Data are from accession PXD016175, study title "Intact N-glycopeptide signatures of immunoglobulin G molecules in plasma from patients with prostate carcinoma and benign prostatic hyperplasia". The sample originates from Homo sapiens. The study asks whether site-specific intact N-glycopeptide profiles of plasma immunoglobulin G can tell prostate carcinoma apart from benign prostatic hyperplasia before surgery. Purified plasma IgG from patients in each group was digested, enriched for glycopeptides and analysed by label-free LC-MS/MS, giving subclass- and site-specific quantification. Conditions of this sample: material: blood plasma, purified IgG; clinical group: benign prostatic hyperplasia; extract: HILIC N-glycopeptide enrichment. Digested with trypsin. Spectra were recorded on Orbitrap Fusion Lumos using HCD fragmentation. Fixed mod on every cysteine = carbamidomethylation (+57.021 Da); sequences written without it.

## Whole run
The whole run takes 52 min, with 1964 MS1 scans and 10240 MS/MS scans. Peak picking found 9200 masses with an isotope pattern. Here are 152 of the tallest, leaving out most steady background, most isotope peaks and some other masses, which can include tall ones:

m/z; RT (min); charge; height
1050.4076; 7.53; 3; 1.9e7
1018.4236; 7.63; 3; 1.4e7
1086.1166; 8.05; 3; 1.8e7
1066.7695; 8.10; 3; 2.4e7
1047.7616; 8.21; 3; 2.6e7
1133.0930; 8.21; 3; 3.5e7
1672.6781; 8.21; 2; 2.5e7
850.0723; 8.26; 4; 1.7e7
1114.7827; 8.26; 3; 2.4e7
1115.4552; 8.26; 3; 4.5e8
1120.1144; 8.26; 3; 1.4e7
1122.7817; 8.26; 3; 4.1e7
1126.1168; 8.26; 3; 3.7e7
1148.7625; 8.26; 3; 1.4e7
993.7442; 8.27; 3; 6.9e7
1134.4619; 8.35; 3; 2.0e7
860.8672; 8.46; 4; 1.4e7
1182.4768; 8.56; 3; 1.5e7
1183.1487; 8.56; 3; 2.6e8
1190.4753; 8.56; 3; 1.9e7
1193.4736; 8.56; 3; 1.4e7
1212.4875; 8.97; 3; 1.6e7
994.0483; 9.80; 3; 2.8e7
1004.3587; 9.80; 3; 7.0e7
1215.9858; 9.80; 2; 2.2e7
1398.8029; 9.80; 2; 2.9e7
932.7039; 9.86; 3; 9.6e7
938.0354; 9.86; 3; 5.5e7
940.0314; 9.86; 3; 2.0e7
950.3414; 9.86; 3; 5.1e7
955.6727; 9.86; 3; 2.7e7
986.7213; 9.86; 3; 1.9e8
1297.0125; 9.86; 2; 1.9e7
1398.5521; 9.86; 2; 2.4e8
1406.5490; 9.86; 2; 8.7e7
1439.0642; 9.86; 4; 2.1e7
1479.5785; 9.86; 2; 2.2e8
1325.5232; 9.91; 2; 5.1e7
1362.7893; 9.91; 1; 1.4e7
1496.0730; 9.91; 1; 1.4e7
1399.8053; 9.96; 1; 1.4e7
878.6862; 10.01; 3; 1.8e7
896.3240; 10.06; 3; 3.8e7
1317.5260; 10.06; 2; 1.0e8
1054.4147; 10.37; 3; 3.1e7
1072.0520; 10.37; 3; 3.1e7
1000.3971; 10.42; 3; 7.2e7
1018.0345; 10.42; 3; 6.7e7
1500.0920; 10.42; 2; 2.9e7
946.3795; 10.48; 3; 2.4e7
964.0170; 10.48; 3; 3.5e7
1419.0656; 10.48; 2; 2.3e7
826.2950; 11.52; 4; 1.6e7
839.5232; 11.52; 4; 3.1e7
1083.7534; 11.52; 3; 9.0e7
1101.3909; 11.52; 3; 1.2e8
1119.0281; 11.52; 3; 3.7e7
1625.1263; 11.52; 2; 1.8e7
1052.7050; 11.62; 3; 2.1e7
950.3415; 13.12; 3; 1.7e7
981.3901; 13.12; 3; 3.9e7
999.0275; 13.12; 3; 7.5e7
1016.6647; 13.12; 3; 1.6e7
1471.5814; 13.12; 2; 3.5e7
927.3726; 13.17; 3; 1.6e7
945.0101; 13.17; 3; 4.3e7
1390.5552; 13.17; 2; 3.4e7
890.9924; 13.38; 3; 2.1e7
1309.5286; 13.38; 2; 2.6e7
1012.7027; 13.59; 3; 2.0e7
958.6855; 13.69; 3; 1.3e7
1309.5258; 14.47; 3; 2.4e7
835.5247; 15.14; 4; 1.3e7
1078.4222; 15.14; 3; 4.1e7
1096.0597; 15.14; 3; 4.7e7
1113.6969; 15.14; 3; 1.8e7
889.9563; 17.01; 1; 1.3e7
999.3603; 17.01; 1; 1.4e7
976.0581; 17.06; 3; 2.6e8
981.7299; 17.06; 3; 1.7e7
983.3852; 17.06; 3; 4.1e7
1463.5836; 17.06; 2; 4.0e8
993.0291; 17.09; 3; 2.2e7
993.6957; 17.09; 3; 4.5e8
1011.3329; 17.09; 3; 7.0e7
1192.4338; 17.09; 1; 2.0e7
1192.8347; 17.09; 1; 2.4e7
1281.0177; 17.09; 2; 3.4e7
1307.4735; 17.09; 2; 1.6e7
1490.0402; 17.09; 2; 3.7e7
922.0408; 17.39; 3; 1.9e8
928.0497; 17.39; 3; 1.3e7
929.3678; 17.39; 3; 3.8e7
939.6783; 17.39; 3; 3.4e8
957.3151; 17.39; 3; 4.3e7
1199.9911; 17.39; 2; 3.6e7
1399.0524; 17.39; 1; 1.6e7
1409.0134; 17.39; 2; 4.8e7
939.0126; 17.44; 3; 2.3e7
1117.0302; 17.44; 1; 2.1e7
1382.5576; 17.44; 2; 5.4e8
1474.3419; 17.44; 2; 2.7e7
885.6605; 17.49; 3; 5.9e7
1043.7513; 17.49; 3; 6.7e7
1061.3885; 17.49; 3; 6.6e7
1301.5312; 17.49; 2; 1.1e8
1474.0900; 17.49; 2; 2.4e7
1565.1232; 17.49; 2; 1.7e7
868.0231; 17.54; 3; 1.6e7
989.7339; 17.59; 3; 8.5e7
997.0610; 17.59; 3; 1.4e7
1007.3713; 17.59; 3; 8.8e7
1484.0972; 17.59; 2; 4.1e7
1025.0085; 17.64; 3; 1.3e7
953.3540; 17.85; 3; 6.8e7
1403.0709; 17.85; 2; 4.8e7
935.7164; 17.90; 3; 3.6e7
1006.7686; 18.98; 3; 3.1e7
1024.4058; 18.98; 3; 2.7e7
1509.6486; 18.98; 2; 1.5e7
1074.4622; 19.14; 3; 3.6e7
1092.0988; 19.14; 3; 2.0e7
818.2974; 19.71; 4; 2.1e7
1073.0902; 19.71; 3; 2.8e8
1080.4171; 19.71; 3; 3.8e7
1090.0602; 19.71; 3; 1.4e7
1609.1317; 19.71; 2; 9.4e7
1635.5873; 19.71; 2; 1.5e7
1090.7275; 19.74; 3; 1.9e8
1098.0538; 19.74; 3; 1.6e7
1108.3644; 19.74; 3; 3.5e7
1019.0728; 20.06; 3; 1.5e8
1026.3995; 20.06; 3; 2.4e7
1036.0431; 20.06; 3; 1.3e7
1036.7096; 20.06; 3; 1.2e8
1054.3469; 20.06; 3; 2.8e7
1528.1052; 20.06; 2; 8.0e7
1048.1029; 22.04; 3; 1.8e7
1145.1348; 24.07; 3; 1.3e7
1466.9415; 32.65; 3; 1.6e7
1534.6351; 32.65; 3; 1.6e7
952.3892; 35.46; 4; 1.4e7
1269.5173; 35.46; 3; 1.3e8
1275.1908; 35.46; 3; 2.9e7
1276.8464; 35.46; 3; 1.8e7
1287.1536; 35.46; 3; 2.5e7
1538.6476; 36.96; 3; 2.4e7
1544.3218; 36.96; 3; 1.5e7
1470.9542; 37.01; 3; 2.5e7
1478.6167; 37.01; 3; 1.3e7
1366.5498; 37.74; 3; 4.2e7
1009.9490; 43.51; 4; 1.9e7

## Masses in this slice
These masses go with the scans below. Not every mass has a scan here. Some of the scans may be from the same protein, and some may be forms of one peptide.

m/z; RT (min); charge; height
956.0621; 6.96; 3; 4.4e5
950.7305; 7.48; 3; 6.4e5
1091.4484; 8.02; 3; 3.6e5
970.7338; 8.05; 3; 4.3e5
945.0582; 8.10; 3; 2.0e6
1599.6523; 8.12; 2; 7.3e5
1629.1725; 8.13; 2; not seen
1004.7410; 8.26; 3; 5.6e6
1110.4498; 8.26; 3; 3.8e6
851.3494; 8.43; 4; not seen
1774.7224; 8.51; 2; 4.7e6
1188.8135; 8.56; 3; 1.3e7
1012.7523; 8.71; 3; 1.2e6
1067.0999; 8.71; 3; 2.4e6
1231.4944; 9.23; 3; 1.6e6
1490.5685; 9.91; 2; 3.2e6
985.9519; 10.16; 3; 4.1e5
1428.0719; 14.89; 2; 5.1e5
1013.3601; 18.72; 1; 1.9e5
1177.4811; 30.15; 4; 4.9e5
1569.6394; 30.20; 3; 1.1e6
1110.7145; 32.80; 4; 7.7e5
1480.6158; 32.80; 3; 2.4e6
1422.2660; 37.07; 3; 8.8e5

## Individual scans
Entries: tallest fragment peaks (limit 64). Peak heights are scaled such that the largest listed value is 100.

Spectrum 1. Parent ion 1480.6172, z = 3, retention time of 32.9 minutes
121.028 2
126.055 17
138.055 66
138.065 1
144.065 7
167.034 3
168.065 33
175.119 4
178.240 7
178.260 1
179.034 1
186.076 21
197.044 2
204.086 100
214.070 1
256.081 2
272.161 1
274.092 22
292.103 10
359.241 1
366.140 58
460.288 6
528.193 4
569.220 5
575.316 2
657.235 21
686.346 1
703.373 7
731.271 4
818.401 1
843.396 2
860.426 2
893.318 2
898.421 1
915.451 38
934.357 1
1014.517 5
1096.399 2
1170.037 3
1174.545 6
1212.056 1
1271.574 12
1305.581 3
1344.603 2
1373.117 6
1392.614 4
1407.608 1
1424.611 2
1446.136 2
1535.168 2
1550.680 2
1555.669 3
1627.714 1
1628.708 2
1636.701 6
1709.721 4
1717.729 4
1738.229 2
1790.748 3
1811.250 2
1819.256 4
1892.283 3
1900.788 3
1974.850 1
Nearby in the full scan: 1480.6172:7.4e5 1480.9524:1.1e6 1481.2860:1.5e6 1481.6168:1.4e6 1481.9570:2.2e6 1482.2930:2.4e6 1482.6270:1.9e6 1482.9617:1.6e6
Leading candidate: GLTFQQN[+2100.7615]ASSMCVPDQDTAIR
Assignment confidence: 0.90
Source protein: Immunoglobulin heavy constant mu (IGHM, P01871) (or a close relative)
Annotated peaks: ox HexNAc fragment (138.055); ox HexNAc fragment (144.065); ox HexNAc-2H2O (168.065); y1 (175.119); ox HexNAc-H2O (186.076); ox HexNAc (204.086); b3 (272.161); ox NeuAc-H2O (274.092); ox NeuAc (292.103); y3 (359.241); ox HexHexNAc (366.140); y4 (460.288); ox Hex2HexNAc (528.193); y5 (575.316); ox HexHexNAcNeuAc (657.235); y6-NH3 (686.346); y6 (703.373); y7 (818.401); b8-NH3 (843.396); b8 (860.426); y8-NH3 (898.421); y8 (915.451); y9 (1014.517); Y0 2+ (1170.037); y10 (1174.545); Y1 2+ (1271.574); y11 (1305.581); Y1+Fuc 2+ (1344.603); Y2 2+ (1373.117); y12 (1392.614); b13-NH3 (1407.608); b13 (1424.611); Y2+Fuc 2+ (1446.136); Y4 2+ (1535.168); y14 (1550.680); b15 (1636.701)

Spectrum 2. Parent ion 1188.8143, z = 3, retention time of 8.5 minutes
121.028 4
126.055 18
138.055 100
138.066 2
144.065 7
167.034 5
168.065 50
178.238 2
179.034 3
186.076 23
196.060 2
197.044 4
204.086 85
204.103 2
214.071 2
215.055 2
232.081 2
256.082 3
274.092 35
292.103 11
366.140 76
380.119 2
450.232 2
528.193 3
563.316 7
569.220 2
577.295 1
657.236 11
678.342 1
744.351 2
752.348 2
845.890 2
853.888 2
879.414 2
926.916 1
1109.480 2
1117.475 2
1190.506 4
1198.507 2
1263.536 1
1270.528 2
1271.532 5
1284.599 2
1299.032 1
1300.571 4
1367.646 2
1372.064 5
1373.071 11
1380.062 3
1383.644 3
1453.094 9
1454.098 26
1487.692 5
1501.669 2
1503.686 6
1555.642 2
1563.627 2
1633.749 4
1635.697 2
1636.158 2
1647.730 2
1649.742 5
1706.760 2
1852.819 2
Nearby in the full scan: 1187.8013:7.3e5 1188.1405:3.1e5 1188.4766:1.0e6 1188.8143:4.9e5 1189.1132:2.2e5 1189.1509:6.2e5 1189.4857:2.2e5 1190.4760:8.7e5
Leading candidate: YKNNSDISSTR, glycosylated (about 2280 Da of glycan, composition uncertain)
Assignment confidence: 0.90
Source protein: Immunoglobulin heavy constant mu (IGHM, P01871)
Annotated peaks: ox HexNAc fragment (138.055); ox HexNAc fragment (144.065); ox HexNAc-2H2O (168.065); ox HexNAc-H2O (186.076); ox HexNAc (204.086); ox HexHexNAc (366.140); y4 (450.232); ox Hex2HexNAc (528.193); y5 (563.316); y6 (678.342); Y1 2+ (744.351); Y2 2+ (845.890); y8 (879.414); Y3 2+ (926.916); Y0 (1284.599); Y1 (1487.692); Y1+Fuc (1633.749); Y3 (1852.819)

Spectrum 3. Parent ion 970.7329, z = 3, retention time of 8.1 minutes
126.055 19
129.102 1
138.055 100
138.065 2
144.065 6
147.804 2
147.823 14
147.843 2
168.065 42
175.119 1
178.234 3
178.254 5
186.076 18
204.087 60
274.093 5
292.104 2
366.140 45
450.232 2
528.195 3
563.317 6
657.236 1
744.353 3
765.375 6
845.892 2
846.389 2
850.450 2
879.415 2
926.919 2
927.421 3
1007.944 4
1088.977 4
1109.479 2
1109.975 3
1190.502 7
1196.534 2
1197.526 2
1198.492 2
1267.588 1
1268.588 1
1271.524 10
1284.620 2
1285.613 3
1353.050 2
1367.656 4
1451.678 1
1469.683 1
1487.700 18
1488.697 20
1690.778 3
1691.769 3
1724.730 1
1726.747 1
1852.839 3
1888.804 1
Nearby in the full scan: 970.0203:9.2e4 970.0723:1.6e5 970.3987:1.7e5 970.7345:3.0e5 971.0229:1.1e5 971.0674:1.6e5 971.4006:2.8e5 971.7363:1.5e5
Leading candidate: no reliable match

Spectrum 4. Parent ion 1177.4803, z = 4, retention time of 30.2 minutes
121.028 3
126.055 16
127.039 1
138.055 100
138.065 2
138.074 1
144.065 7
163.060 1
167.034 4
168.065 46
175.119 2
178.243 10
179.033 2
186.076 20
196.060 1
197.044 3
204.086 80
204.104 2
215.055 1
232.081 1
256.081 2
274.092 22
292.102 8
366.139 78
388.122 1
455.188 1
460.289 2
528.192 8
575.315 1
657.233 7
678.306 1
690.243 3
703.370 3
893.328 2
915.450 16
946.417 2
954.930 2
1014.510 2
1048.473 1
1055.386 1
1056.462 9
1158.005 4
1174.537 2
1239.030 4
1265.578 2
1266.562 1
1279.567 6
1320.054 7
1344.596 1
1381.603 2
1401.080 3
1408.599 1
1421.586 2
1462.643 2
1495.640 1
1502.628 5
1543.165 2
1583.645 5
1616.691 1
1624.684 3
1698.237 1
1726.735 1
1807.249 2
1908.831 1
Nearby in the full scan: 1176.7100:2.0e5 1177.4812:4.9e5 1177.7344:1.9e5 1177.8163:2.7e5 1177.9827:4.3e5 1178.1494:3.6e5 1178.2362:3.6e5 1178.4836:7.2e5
Leading candidate: GLTFQQNASSM[+15.9949]CVPDQDTAIR with an N-glycan of about 2352 Da, composition not settled
Assignment confidence: 0.90
Source protein: Immunoglobulin heavy constant mu (IGHM, P01871) (or a close relative)
Annotated peaks: ox HexNAc fragment (138.055); ox HexNAc fragment (144.065); ox HexNAc-2H2O (168.065); y1 (175.119); ox HexNAc-H2O (186.076); ox HexNAc (204.086); ox NeuAc-H2O (274.092); ox NeuAc (292.102); ox HexHexNAc (366.139); y4 (460.289); ox Hex2HexNAc (528.192); y5 (575.315); ox HexHexNAcNeuAc (657.233); y6 (703.370); y8 (915.450); y9 (1014.510); y10 (1174.537); Y1 2+ (1279.567); y12 (1408.599); y13 (1495.640); Y4 2+ (1543.165)

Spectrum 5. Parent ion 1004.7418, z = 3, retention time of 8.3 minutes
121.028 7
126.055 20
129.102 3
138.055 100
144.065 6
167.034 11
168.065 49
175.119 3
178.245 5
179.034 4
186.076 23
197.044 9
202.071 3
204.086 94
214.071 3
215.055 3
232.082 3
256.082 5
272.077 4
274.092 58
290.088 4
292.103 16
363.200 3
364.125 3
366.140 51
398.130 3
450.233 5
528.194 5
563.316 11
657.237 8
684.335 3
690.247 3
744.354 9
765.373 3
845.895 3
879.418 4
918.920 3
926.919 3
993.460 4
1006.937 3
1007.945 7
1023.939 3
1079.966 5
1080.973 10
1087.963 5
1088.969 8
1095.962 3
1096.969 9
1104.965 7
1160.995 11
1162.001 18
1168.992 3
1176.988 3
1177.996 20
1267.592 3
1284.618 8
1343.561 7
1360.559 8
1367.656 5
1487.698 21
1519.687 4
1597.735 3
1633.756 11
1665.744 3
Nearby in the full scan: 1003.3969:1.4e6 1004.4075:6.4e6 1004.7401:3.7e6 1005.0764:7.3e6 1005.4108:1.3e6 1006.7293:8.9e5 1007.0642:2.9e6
Leading candidate: YKNNSDISSTR plus an N-glycan near 1728 Da; its composition is open
Assignment confidence: 0.90
Source protein: Immunoglobulin heavy constant mu (IGHM, P01871)
Annotated peaks: ox HexNAc fragment (138.055); ox HexNAc fragment (144.065); ox HexNAc-2H2O (168.065); y1 (175.119); ox HexNAc-H2O (186.076); ox HexNAc (204.086); y3 (363.200); ox HexHexNAc (366.140); y4 (450.233); ox Hex2HexNAc (528.194); y5 (563.316); Y1 2+ (744.354); y7 (765.373); Y2 2+ (845.895); y8 (879.418); Y2+Fuc 2+ (918.920); Y3 2+ (926.919); y9 (993.460); Y4 2+ (1007.945); Y5 2+ (1088.969); Y0 (1284.618); Y1 (1487.698); Y1+Fuc (1633.756)

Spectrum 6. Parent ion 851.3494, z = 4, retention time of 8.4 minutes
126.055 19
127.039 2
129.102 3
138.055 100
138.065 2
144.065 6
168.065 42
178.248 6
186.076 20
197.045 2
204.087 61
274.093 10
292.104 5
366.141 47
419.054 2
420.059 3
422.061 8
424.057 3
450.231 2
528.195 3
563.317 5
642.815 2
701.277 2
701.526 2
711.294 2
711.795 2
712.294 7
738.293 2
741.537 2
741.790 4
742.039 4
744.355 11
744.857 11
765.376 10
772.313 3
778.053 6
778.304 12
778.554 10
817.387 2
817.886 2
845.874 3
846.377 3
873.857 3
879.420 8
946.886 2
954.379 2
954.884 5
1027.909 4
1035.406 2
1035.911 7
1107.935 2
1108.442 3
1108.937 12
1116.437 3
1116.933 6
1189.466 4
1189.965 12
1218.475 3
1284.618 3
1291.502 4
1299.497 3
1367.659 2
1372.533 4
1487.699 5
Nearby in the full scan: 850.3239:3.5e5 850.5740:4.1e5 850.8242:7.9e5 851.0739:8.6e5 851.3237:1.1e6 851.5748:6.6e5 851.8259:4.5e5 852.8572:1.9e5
Leading candidate: YKNNSDISSTR carrying about 2118 Da of N-glycan of unsettled composition
Assignment confidence: 0.90
Source protein: Immunoglobulin heavy constant mu (IGHM, P01871)
Annotated peaks: ox HexNAc fragment (138.055); ox HexNAc fragment (144.065); ox HexNAc-2H2O (168.065); ox HexNAc-H2O (186.076); ox HexNAc (204.087); ox HexHexNAc (366.141); y4 (450.231); ox Hex2HexNAc (528.195); y5 (563.317); Y0 2+ (642.815); Y1 2+ (744.355); Y1 2+ isotope (744.857); y7 (765.376); b7-H2O (817.387); y8 (879.420); Y0 (1284.618); Y1 (1487.699)

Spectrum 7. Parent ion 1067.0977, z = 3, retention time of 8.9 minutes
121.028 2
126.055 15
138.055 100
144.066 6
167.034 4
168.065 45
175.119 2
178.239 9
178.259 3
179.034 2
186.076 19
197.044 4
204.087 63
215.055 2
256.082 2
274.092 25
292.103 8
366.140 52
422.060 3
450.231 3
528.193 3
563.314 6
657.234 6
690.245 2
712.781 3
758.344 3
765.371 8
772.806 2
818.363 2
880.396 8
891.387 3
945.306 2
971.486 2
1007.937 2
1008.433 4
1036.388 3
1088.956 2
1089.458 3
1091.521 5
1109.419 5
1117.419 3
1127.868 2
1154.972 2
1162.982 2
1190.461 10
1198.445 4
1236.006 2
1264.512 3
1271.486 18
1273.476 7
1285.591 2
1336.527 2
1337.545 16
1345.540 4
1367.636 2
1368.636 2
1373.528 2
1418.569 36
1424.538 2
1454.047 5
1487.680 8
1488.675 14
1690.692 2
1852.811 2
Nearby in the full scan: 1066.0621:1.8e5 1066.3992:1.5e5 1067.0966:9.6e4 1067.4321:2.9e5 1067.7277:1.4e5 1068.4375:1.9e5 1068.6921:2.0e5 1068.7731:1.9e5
Leading candidate: YKN[+1913.6770]NSDISSTR with an M+1 precursor
Assignment confidence: 0.90
Source protein: Immunoglobulin heavy constant mu (IGHM, P01871)
Annotated peaks: ox HexNAc fragment (138.055); ox HexNAc fragment (144.066); ox HexNAc-2H2O (168.065); y1 (175.119); ox HexNAc-H2O (186.076); ox HexNAc (204.087); ox NeuAc-H2O (274.092); ox NeuAc (292.103); ox HexHexNAc (366.140); y4 (450.231); ox Hex2HexNAc (528.193); y5 (563.314); ox HexHexNAcNeuAc (657.234); y7 (765.371); b7-NH3 (818.363); Y4 2+ (1007.937); Y4 2+ isotope (1008.433); Y5 2+ (1088.956); Y5 2+ isotope (1089.458); Y1 (1487.680); Y1 isotope (1488.675); Y3 (1852.811)

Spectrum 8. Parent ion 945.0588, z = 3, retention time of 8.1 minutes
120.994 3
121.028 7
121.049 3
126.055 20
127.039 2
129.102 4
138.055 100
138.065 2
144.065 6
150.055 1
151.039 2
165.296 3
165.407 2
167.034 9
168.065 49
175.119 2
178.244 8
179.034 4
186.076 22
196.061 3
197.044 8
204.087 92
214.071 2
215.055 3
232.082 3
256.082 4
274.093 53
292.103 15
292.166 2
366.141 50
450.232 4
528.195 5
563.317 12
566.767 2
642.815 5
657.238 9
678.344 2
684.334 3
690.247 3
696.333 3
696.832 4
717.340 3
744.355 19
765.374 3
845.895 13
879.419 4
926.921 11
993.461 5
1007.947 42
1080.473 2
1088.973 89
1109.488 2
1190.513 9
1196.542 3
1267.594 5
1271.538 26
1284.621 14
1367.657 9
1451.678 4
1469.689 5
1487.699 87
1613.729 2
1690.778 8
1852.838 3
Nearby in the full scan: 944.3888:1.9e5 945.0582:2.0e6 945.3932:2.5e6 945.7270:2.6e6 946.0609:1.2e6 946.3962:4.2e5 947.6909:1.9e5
Leading candidate: YKN[+1548.5448]NSDISSTR
Assignment confidence: 0.90
Source protein: Immunoglobulin heavy constant mu (IGHM, P01871)
Annotated peaks: ox HexNAc fragment (138.055); ox HexNAc fragment (144.065); ox HexNAc-2H2O (168.065); y1 (175.119); ox HexNAc-H2O (186.076); ox HexNAc (204.087); ox NeuAc-H2O (274.093); ox NeuAc (292.103); b2 (292.166); ox HexHexNAc (366.141); y4 (450.232); ox Hex2HexNAc (528.195); y5 (563.317); Y0 2+ (642.815); ox HexHexNAcNeuAc (657.238); y6 (678.344); Y1 2+ (744.355); y7 (765.374); Y2 2+ (845.895); y8 (879.419); Y3 2+ (926.921); y9 (993.461); Y4 2+ (1007.947); Y5 2+ (1088.973); Y0 (1284.621); Y1 (1487.699); Y2 (1690.778); Y3 (1852.838)

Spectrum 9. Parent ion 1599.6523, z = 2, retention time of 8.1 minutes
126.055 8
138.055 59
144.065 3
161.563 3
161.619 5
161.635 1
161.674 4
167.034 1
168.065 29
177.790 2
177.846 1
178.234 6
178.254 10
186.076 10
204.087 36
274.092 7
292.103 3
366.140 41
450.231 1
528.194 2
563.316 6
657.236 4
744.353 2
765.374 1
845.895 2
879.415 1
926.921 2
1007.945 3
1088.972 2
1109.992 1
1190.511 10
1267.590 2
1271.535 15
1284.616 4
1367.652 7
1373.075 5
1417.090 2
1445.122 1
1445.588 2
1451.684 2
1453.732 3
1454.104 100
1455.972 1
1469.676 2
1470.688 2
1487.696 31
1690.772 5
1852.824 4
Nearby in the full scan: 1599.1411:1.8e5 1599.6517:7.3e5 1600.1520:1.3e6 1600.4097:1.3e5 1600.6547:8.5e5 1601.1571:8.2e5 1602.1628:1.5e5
Leading candidate: YKN[+1913.6770]NSDISSTR
Assignment confidence: 0.90
Source protein: Immunoglobulin heavy constant mu (IGHM, P01871)
Annotated peaks: ox HexNAc fragment (138.055); ox HexNAc fragment (144.065); ox HexNAc-2H2O (168.065); ox HexNAc-H2O (186.076); ox HexNAc (204.087); ox NeuAc-H2O (274.092); ox NeuAc (292.103); ox HexHexNAc (366.140); y4 (450.231); ox Hex2HexNAc (528.194); y5 (563.316); ox HexHexNAcNeuAc (657.236); Y1 2+ (744.353); y7 (765.374); Y2 2+ (845.895); y8 (879.415); Y3 2+ (926.921); Y4 2+ (1007.945); Y5 2+ (1088.972); Y0 (1284.616); Y1 (1487.696); Y2 (1690.772); Y3 (1852.824)

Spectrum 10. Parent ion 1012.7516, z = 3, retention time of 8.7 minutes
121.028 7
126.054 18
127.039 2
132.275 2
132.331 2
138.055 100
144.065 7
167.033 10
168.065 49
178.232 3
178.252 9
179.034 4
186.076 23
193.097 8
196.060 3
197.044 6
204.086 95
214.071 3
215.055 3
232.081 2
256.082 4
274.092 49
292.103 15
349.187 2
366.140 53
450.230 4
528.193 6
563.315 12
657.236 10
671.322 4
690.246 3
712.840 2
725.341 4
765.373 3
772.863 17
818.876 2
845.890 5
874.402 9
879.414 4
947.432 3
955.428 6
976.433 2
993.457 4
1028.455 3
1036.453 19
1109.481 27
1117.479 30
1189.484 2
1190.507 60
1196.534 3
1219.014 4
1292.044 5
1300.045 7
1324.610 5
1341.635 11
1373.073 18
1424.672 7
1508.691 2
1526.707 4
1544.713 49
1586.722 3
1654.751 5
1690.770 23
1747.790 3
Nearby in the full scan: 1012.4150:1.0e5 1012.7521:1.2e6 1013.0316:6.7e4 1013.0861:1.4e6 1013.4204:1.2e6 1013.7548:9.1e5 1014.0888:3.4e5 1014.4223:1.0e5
Leading candidate: none found

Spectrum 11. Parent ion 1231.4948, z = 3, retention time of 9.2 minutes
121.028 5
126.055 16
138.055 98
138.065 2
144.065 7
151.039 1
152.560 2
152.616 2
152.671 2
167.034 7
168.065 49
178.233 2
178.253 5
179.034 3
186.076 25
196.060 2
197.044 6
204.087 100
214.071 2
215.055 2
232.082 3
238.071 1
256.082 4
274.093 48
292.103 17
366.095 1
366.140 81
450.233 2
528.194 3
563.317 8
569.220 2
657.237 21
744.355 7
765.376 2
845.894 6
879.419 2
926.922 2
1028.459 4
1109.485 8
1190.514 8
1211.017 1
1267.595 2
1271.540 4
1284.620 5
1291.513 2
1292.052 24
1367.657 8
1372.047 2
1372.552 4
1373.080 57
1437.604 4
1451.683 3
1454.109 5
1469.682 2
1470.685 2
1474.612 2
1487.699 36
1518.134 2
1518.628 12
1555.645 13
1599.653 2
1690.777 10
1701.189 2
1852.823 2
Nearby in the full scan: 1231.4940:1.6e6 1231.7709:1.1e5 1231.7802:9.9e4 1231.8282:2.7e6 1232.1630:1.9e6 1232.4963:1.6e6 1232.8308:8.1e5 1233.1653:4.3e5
Leading candidate: YKN[+2407.8518]NSDISSTR
Assignment confidence: 0.90
Source protein: Immunoglobulin heavy constant mu (IGHM, P01871)
Annotated peaks: ox HexNAc fragment (138.055); ox HexNAc fragment (144.065); ox HexNAc-2H2O (168.065); ox HexNAc-H2O (186.076); ox HexNAc (204.087); ox NeuAc-H2O (274.093); ox NeuAc (292.103); ox HexHexNAc (366.140); y4 (450.233); ox Hex2HexNAc (528.194); y5 (563.317); ox HexHexNAcNeuAc (657.237); Y1 2+ (744.355); y7 (765.376); Y2 2+ (845.894); y8 (879.419); Y3 2+ (926.922); Y0 (1284.620); Y1 (1487.699); Y2 (1690.777); Y3 (1852.823)

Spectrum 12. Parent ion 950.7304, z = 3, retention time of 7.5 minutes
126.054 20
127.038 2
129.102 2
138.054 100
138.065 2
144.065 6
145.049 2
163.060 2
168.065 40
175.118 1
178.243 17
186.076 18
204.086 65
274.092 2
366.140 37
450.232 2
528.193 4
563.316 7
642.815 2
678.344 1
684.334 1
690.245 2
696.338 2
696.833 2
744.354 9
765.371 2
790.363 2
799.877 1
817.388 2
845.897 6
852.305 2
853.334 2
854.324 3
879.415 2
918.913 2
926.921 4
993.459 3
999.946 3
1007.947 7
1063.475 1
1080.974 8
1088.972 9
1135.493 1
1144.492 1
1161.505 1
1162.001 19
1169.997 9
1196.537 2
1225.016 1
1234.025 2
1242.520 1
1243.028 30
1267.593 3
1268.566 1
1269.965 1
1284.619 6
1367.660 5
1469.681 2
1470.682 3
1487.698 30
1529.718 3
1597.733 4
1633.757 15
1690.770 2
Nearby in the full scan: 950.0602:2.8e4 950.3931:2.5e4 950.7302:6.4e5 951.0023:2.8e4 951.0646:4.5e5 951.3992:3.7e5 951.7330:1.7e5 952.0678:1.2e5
Leading candidate: YKN[+1565.5601]NSDISSTR
Assignment confidence: 0.90
Source protein: Immunoglobulin heavy constant mu (IGHM, P01871)
Annotated peaks: ox HexNAc fragment (138.054); ox HexNAc fragment (144.065); ox HexNAc-2H2O (168.065); y1 (175.118); ox HexNAc-H2O (186.076); ox HexNAc (204.086); ox HexHexNAc (366.140); y4 (450.232); ox Hex2HexNAc (528.193); y5 (563.316); Y0 2+ (642.815); y6 (678.344); Y1 2+ (744.354); y7 (765.371); b7-H2O (817.388); Y2 2+ (845.897); y8 (879.415); Y2+Fuc 2+ (918.913); Y3 2+ (926.921); y9 (993.459); Y4 2+ (1007.947); Y5 2+ (1088.972); Y0 (1284.619); Y1 (1487.698); Y1+Fuc (1633.757); Y2 (1690.770)

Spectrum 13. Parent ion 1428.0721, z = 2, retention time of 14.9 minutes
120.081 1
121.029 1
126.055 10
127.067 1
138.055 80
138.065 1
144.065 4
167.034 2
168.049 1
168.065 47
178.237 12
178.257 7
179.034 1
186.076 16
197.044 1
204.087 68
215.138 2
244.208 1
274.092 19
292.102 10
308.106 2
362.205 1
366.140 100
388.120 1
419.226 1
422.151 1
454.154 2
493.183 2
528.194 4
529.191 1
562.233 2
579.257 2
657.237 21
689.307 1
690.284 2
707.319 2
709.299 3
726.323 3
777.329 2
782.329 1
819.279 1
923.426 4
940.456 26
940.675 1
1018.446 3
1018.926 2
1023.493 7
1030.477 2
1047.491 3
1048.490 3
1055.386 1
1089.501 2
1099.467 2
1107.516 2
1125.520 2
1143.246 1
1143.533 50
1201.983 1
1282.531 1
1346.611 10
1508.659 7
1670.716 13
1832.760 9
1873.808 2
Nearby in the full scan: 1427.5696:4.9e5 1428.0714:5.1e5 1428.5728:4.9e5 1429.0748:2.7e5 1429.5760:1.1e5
Leading candidate: TLFCN[+1913.6770]ASK with an M+1 precursor
Assignment confidence: 0.90
Source protein: C4b-binding protein beta chain (C4BPB, P20851)
Annotated peaks: imm(F) (120.081); ox HexNAc fragment (138.055); ox HexNAc fragment (144.065); ox HexNAc-2H2O (168.065); ox HexNAc-H2O (186.076); ox HexNAc (204.087); b2 (215.138); ox NeuAc-H2O (274.092); ox NeuAc (292.102); int. FC (308.106); b3 (362.205); ox HexHexNAc (366.140); y4 (419.226); int. FCN (422.151); int. FCNA (493.183); ox Hex2HexNAc (528.194); y5-NH3 (562.233); y5 (579.257); ox HexHexNAcNeuAc (657.237); b6-H2O (689.307); b6-NH3 (690.284); b6 (707.319); y6-NH3 (709.299); y6 (726.323); b7-NH3 (777.329); Y0 (940.456); Y1 (1143.533); Y2 (1346.611); Y3 (1508.659); Y4 (1670.716); Y5 (1832.760)

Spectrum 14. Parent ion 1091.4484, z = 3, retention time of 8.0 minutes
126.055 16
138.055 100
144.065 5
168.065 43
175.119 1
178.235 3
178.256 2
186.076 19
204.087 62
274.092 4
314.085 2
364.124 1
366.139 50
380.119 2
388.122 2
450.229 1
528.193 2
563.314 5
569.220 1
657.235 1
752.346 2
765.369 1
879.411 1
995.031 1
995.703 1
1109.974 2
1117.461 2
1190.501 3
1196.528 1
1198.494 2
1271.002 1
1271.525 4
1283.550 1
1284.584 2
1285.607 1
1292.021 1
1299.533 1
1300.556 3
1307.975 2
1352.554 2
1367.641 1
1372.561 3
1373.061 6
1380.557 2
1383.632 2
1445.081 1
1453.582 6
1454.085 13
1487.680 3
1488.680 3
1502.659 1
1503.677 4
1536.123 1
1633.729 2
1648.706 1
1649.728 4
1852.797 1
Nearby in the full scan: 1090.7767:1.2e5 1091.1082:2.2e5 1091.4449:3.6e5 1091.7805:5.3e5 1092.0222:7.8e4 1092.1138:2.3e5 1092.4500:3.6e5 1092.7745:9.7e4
Leading candidate: YKN[+1987.7138]NSDISSTR
Assignment confidence: 0.90
Source protein: Immunoglobulin heavy constant mu (IGHM, P01871)
Annotated peaks: ox HexNAc fragment (138.055); ox HexNAc fragment (144.065); ox HexNAc-2H2O (168.065); y1 (175.119); ox HexNAc-H2O (186.076); ox HexNAc (204.087); ox HexHexNAc (366.139); y4 (450.229); ox Hex2HexNAc (528.193); y5 (563.314); y7 (765.369); y8 (879.411); Y1 (1487.680); Y1 isotope (1488.680); Y3 (1852.797)

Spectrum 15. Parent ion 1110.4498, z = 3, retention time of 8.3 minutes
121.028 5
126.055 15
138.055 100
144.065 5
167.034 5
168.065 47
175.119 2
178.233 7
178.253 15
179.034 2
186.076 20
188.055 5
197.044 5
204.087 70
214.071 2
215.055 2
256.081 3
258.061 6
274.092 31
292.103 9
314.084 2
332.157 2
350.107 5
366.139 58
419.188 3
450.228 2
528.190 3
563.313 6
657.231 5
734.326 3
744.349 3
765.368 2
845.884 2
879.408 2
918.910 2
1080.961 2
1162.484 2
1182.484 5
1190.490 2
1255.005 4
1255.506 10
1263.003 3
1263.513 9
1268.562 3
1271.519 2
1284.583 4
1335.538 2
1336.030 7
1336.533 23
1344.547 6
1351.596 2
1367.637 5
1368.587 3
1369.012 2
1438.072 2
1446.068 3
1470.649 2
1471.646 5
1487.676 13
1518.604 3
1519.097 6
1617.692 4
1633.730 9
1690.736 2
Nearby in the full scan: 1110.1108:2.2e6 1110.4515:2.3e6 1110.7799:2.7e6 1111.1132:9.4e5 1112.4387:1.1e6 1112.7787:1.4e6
Leading candidate: YKN[+2042.7196]NSDISSTR with an M+2 precursor
Assignment confidence: 0.90
Source protein: Immunoglobulin heavy constant mu (IGHM, P01871)
Annotated peaks: ox HexNAc fragment (138.055); ox HexNAc fragment (144.065); ox HexNAc-2H2O (168.065); y1 (175.119); ox HexNAc-H2O (186.076); ox HexNAc (204.087); ox NeuAc-H2O (274.092); ox NeuAc (292.103); ox HexHexNAc (366.139); y4 (450.228); ox Hex2HexNAc (528.190); y5 (563.313); ox HexHexNAcNeuAc (657.231); Y1 2+ (744.349); y7 (765.368); Y2 2+ (845.884); y8 (879.408); Y1 (1487.676)

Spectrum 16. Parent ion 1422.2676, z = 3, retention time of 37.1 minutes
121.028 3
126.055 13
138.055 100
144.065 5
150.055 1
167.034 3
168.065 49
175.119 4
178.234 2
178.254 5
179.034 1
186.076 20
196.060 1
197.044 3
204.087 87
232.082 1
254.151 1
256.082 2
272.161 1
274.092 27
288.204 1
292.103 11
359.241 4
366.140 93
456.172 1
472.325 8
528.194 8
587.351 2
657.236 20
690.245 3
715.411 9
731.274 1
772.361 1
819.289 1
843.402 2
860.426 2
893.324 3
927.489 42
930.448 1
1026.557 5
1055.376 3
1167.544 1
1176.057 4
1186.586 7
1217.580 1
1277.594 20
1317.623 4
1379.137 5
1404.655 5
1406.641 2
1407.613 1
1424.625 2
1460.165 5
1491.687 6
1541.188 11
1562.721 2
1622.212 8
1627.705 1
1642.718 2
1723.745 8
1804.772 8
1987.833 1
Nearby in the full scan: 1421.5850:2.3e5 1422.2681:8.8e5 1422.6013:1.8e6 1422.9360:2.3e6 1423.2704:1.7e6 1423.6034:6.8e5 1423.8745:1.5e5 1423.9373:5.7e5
Leading candidate: no confident match

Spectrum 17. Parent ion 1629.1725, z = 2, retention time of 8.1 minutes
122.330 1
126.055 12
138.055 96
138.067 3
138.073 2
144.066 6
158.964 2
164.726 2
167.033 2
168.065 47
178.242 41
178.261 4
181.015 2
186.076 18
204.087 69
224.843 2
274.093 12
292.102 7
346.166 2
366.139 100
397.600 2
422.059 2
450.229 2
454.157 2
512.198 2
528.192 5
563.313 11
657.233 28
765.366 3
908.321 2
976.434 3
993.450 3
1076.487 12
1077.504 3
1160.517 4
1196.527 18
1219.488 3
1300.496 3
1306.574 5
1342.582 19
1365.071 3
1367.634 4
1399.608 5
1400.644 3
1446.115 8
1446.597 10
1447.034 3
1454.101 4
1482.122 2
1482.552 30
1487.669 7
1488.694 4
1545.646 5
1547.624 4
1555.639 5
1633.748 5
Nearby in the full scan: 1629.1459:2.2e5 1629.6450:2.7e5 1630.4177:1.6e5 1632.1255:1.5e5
Leading candidate: YKNNSDISSTR plus an N-glycan near 1972 Da; its composition is open, taking the precursor as the M+1 isotope peak
Assignment confidence: 0.90
Source protein: Immunoglobulin heavy constant mu (IGHM, P01871)
Annotated peaks: ox HexNAc fragment (138.055); ox HexNAc fragment (144.066); ox HexNAc-2H2O (168.065); ox HexNAc-H2O (186.076); ox HexNAc (204.087); y3-NH3 (346.166); ox HexHexNAc (366.139); y4 (450.229); ox HexHexNAcFuc (512.198); ox Hex2HexNAc (528.192); y5 (563.313); y7 (765.366); y9-NH3 (976.434); y9 (993.450); Y1 (1487.669); Y1+Fuc (1633.748)

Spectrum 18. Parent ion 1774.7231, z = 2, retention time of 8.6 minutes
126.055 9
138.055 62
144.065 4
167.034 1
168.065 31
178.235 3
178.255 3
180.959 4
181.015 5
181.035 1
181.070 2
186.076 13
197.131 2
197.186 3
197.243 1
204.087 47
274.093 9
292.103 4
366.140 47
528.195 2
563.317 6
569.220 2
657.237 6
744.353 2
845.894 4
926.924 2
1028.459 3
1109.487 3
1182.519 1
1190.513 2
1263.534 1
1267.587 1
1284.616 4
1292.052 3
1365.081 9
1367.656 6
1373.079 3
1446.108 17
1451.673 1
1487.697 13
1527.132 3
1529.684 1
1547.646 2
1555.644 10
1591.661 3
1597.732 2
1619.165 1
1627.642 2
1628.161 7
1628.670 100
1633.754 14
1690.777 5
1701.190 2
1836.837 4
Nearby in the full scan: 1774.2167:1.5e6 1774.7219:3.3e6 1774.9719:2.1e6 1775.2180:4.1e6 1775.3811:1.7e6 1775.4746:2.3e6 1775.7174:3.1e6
Leading candidate: unknown

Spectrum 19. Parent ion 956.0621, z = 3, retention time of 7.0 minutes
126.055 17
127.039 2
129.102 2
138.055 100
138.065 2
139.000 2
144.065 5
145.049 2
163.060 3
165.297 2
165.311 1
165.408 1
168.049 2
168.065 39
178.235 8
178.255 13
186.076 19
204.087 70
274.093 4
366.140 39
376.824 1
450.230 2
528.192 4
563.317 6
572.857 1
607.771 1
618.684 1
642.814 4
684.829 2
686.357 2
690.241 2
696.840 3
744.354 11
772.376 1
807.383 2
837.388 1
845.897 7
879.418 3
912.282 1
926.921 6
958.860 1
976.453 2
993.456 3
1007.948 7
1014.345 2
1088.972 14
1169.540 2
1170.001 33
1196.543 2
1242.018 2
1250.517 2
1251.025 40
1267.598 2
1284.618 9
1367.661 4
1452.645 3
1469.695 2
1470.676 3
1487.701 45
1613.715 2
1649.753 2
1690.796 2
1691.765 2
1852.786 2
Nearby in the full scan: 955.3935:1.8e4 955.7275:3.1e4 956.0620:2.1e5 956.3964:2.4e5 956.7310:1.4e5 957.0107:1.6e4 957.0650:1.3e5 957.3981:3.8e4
Leading candidate: YKN[+1581.5551]NSDISSTR
Assignment confidence: 0.90
Source protein: Immunoglobulin heavy constant mu (IGHM, P01871)
Annotated peaks: ox HexNAc fragment (138.055); ox HexNAc fragment (144.065); ox HexNAc-2H2O (168.065); ox HexNAc-H2O (186.076); ox HexNAc (204.087); ox HexHexNAc (366.140); y4 (450.230); ox Hex2HexNAc (528.192); y5 (563.317); Y0 2+ (642.814); Y1 2+ (744.354); Y2 2+ (845.897); y8 (879.418); Y3 2+ (926.921); y9 (993.456); Y4 2+ (1007.948); Y5 2+ (1088.972); Y0 (1284.618); Y1 (1487.701); Y2 (1690.796)

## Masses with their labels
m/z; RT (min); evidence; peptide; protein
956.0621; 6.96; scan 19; YKN[+1581.5551]NSDISSTR; IGHM
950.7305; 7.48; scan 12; YKN[+1565.5601]NSDISSTR; IGHM
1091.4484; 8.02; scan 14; YKN[+1987.7138]NSDISSTR; IGHM
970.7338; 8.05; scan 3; no label; -
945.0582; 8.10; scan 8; YKN[+1548.5448]NSDISSTR; IGHM
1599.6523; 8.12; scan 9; YKN[+1913.6770]NSDISSTR; IGHM
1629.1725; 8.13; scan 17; YKNNSDISSTR plus an N-glycan near 1972 Da; its composition is open, taking the precursor as the M+1 isotope peak; IGHM
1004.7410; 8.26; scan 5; YKNNSDISSTR plus an N-glycan near 1728 Da; its composition is open; IGHM
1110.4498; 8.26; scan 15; YKN[+2042.7196]NSDISSTR with an M+2 precursor; IGHM
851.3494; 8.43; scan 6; YKNNSDISSTR carrying about 2118 Da of N-glycan of unsettled composition; IGHM
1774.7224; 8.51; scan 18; no label; -
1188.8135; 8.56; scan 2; YKNNSDISSTR plus an N-glycan near 2280 Da; its composition is open; IGHM
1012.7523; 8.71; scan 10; no label; -
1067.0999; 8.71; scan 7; YKN[+1913.6770]NSDISSTR with an M+1 precursor; IGHM
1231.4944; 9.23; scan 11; YKN[+2407.8518]NSDISSTR; IGHM
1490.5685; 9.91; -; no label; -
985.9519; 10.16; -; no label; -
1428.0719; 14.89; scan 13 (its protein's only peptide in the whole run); TLFCN[+1913.6770]ASK with an M+1 precursor; C4BPB (rests on one peptide)
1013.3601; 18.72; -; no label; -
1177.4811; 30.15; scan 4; GLTFQQNASSM[+15.9949]CVPDQDTAIR, glycosylated (about 2352 Da of glycan, composition uncertain); IGHM (or a close relative)
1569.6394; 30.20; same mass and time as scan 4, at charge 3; GLTFQQNASSM[+15.9949]CVPDQDTAIR plus an N-glycan near 2352 Da; its composition is open; IGHM (or a close relative)
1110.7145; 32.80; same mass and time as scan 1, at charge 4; GLTFQQN[+2100.7615]ASSMCVPDQDTAIR; IGHM (or a close relative)
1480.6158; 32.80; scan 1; GLTFQQN[+2100.7615]ASSMCVPDQDTAIR; IGHM (or a close relative)
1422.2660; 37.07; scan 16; no label; -

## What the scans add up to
- Scans 1, 2, 4, 5, 6, 7, 8, 9, 11, 12, 14, 15, 17 and 19: 2 peptides of Immunoglobulin heavy constant mu (IGHM, P01871). These scans cover residues 44-54 and 203-223 of its 474 residues. 1 of the peptides could also come from a close relative.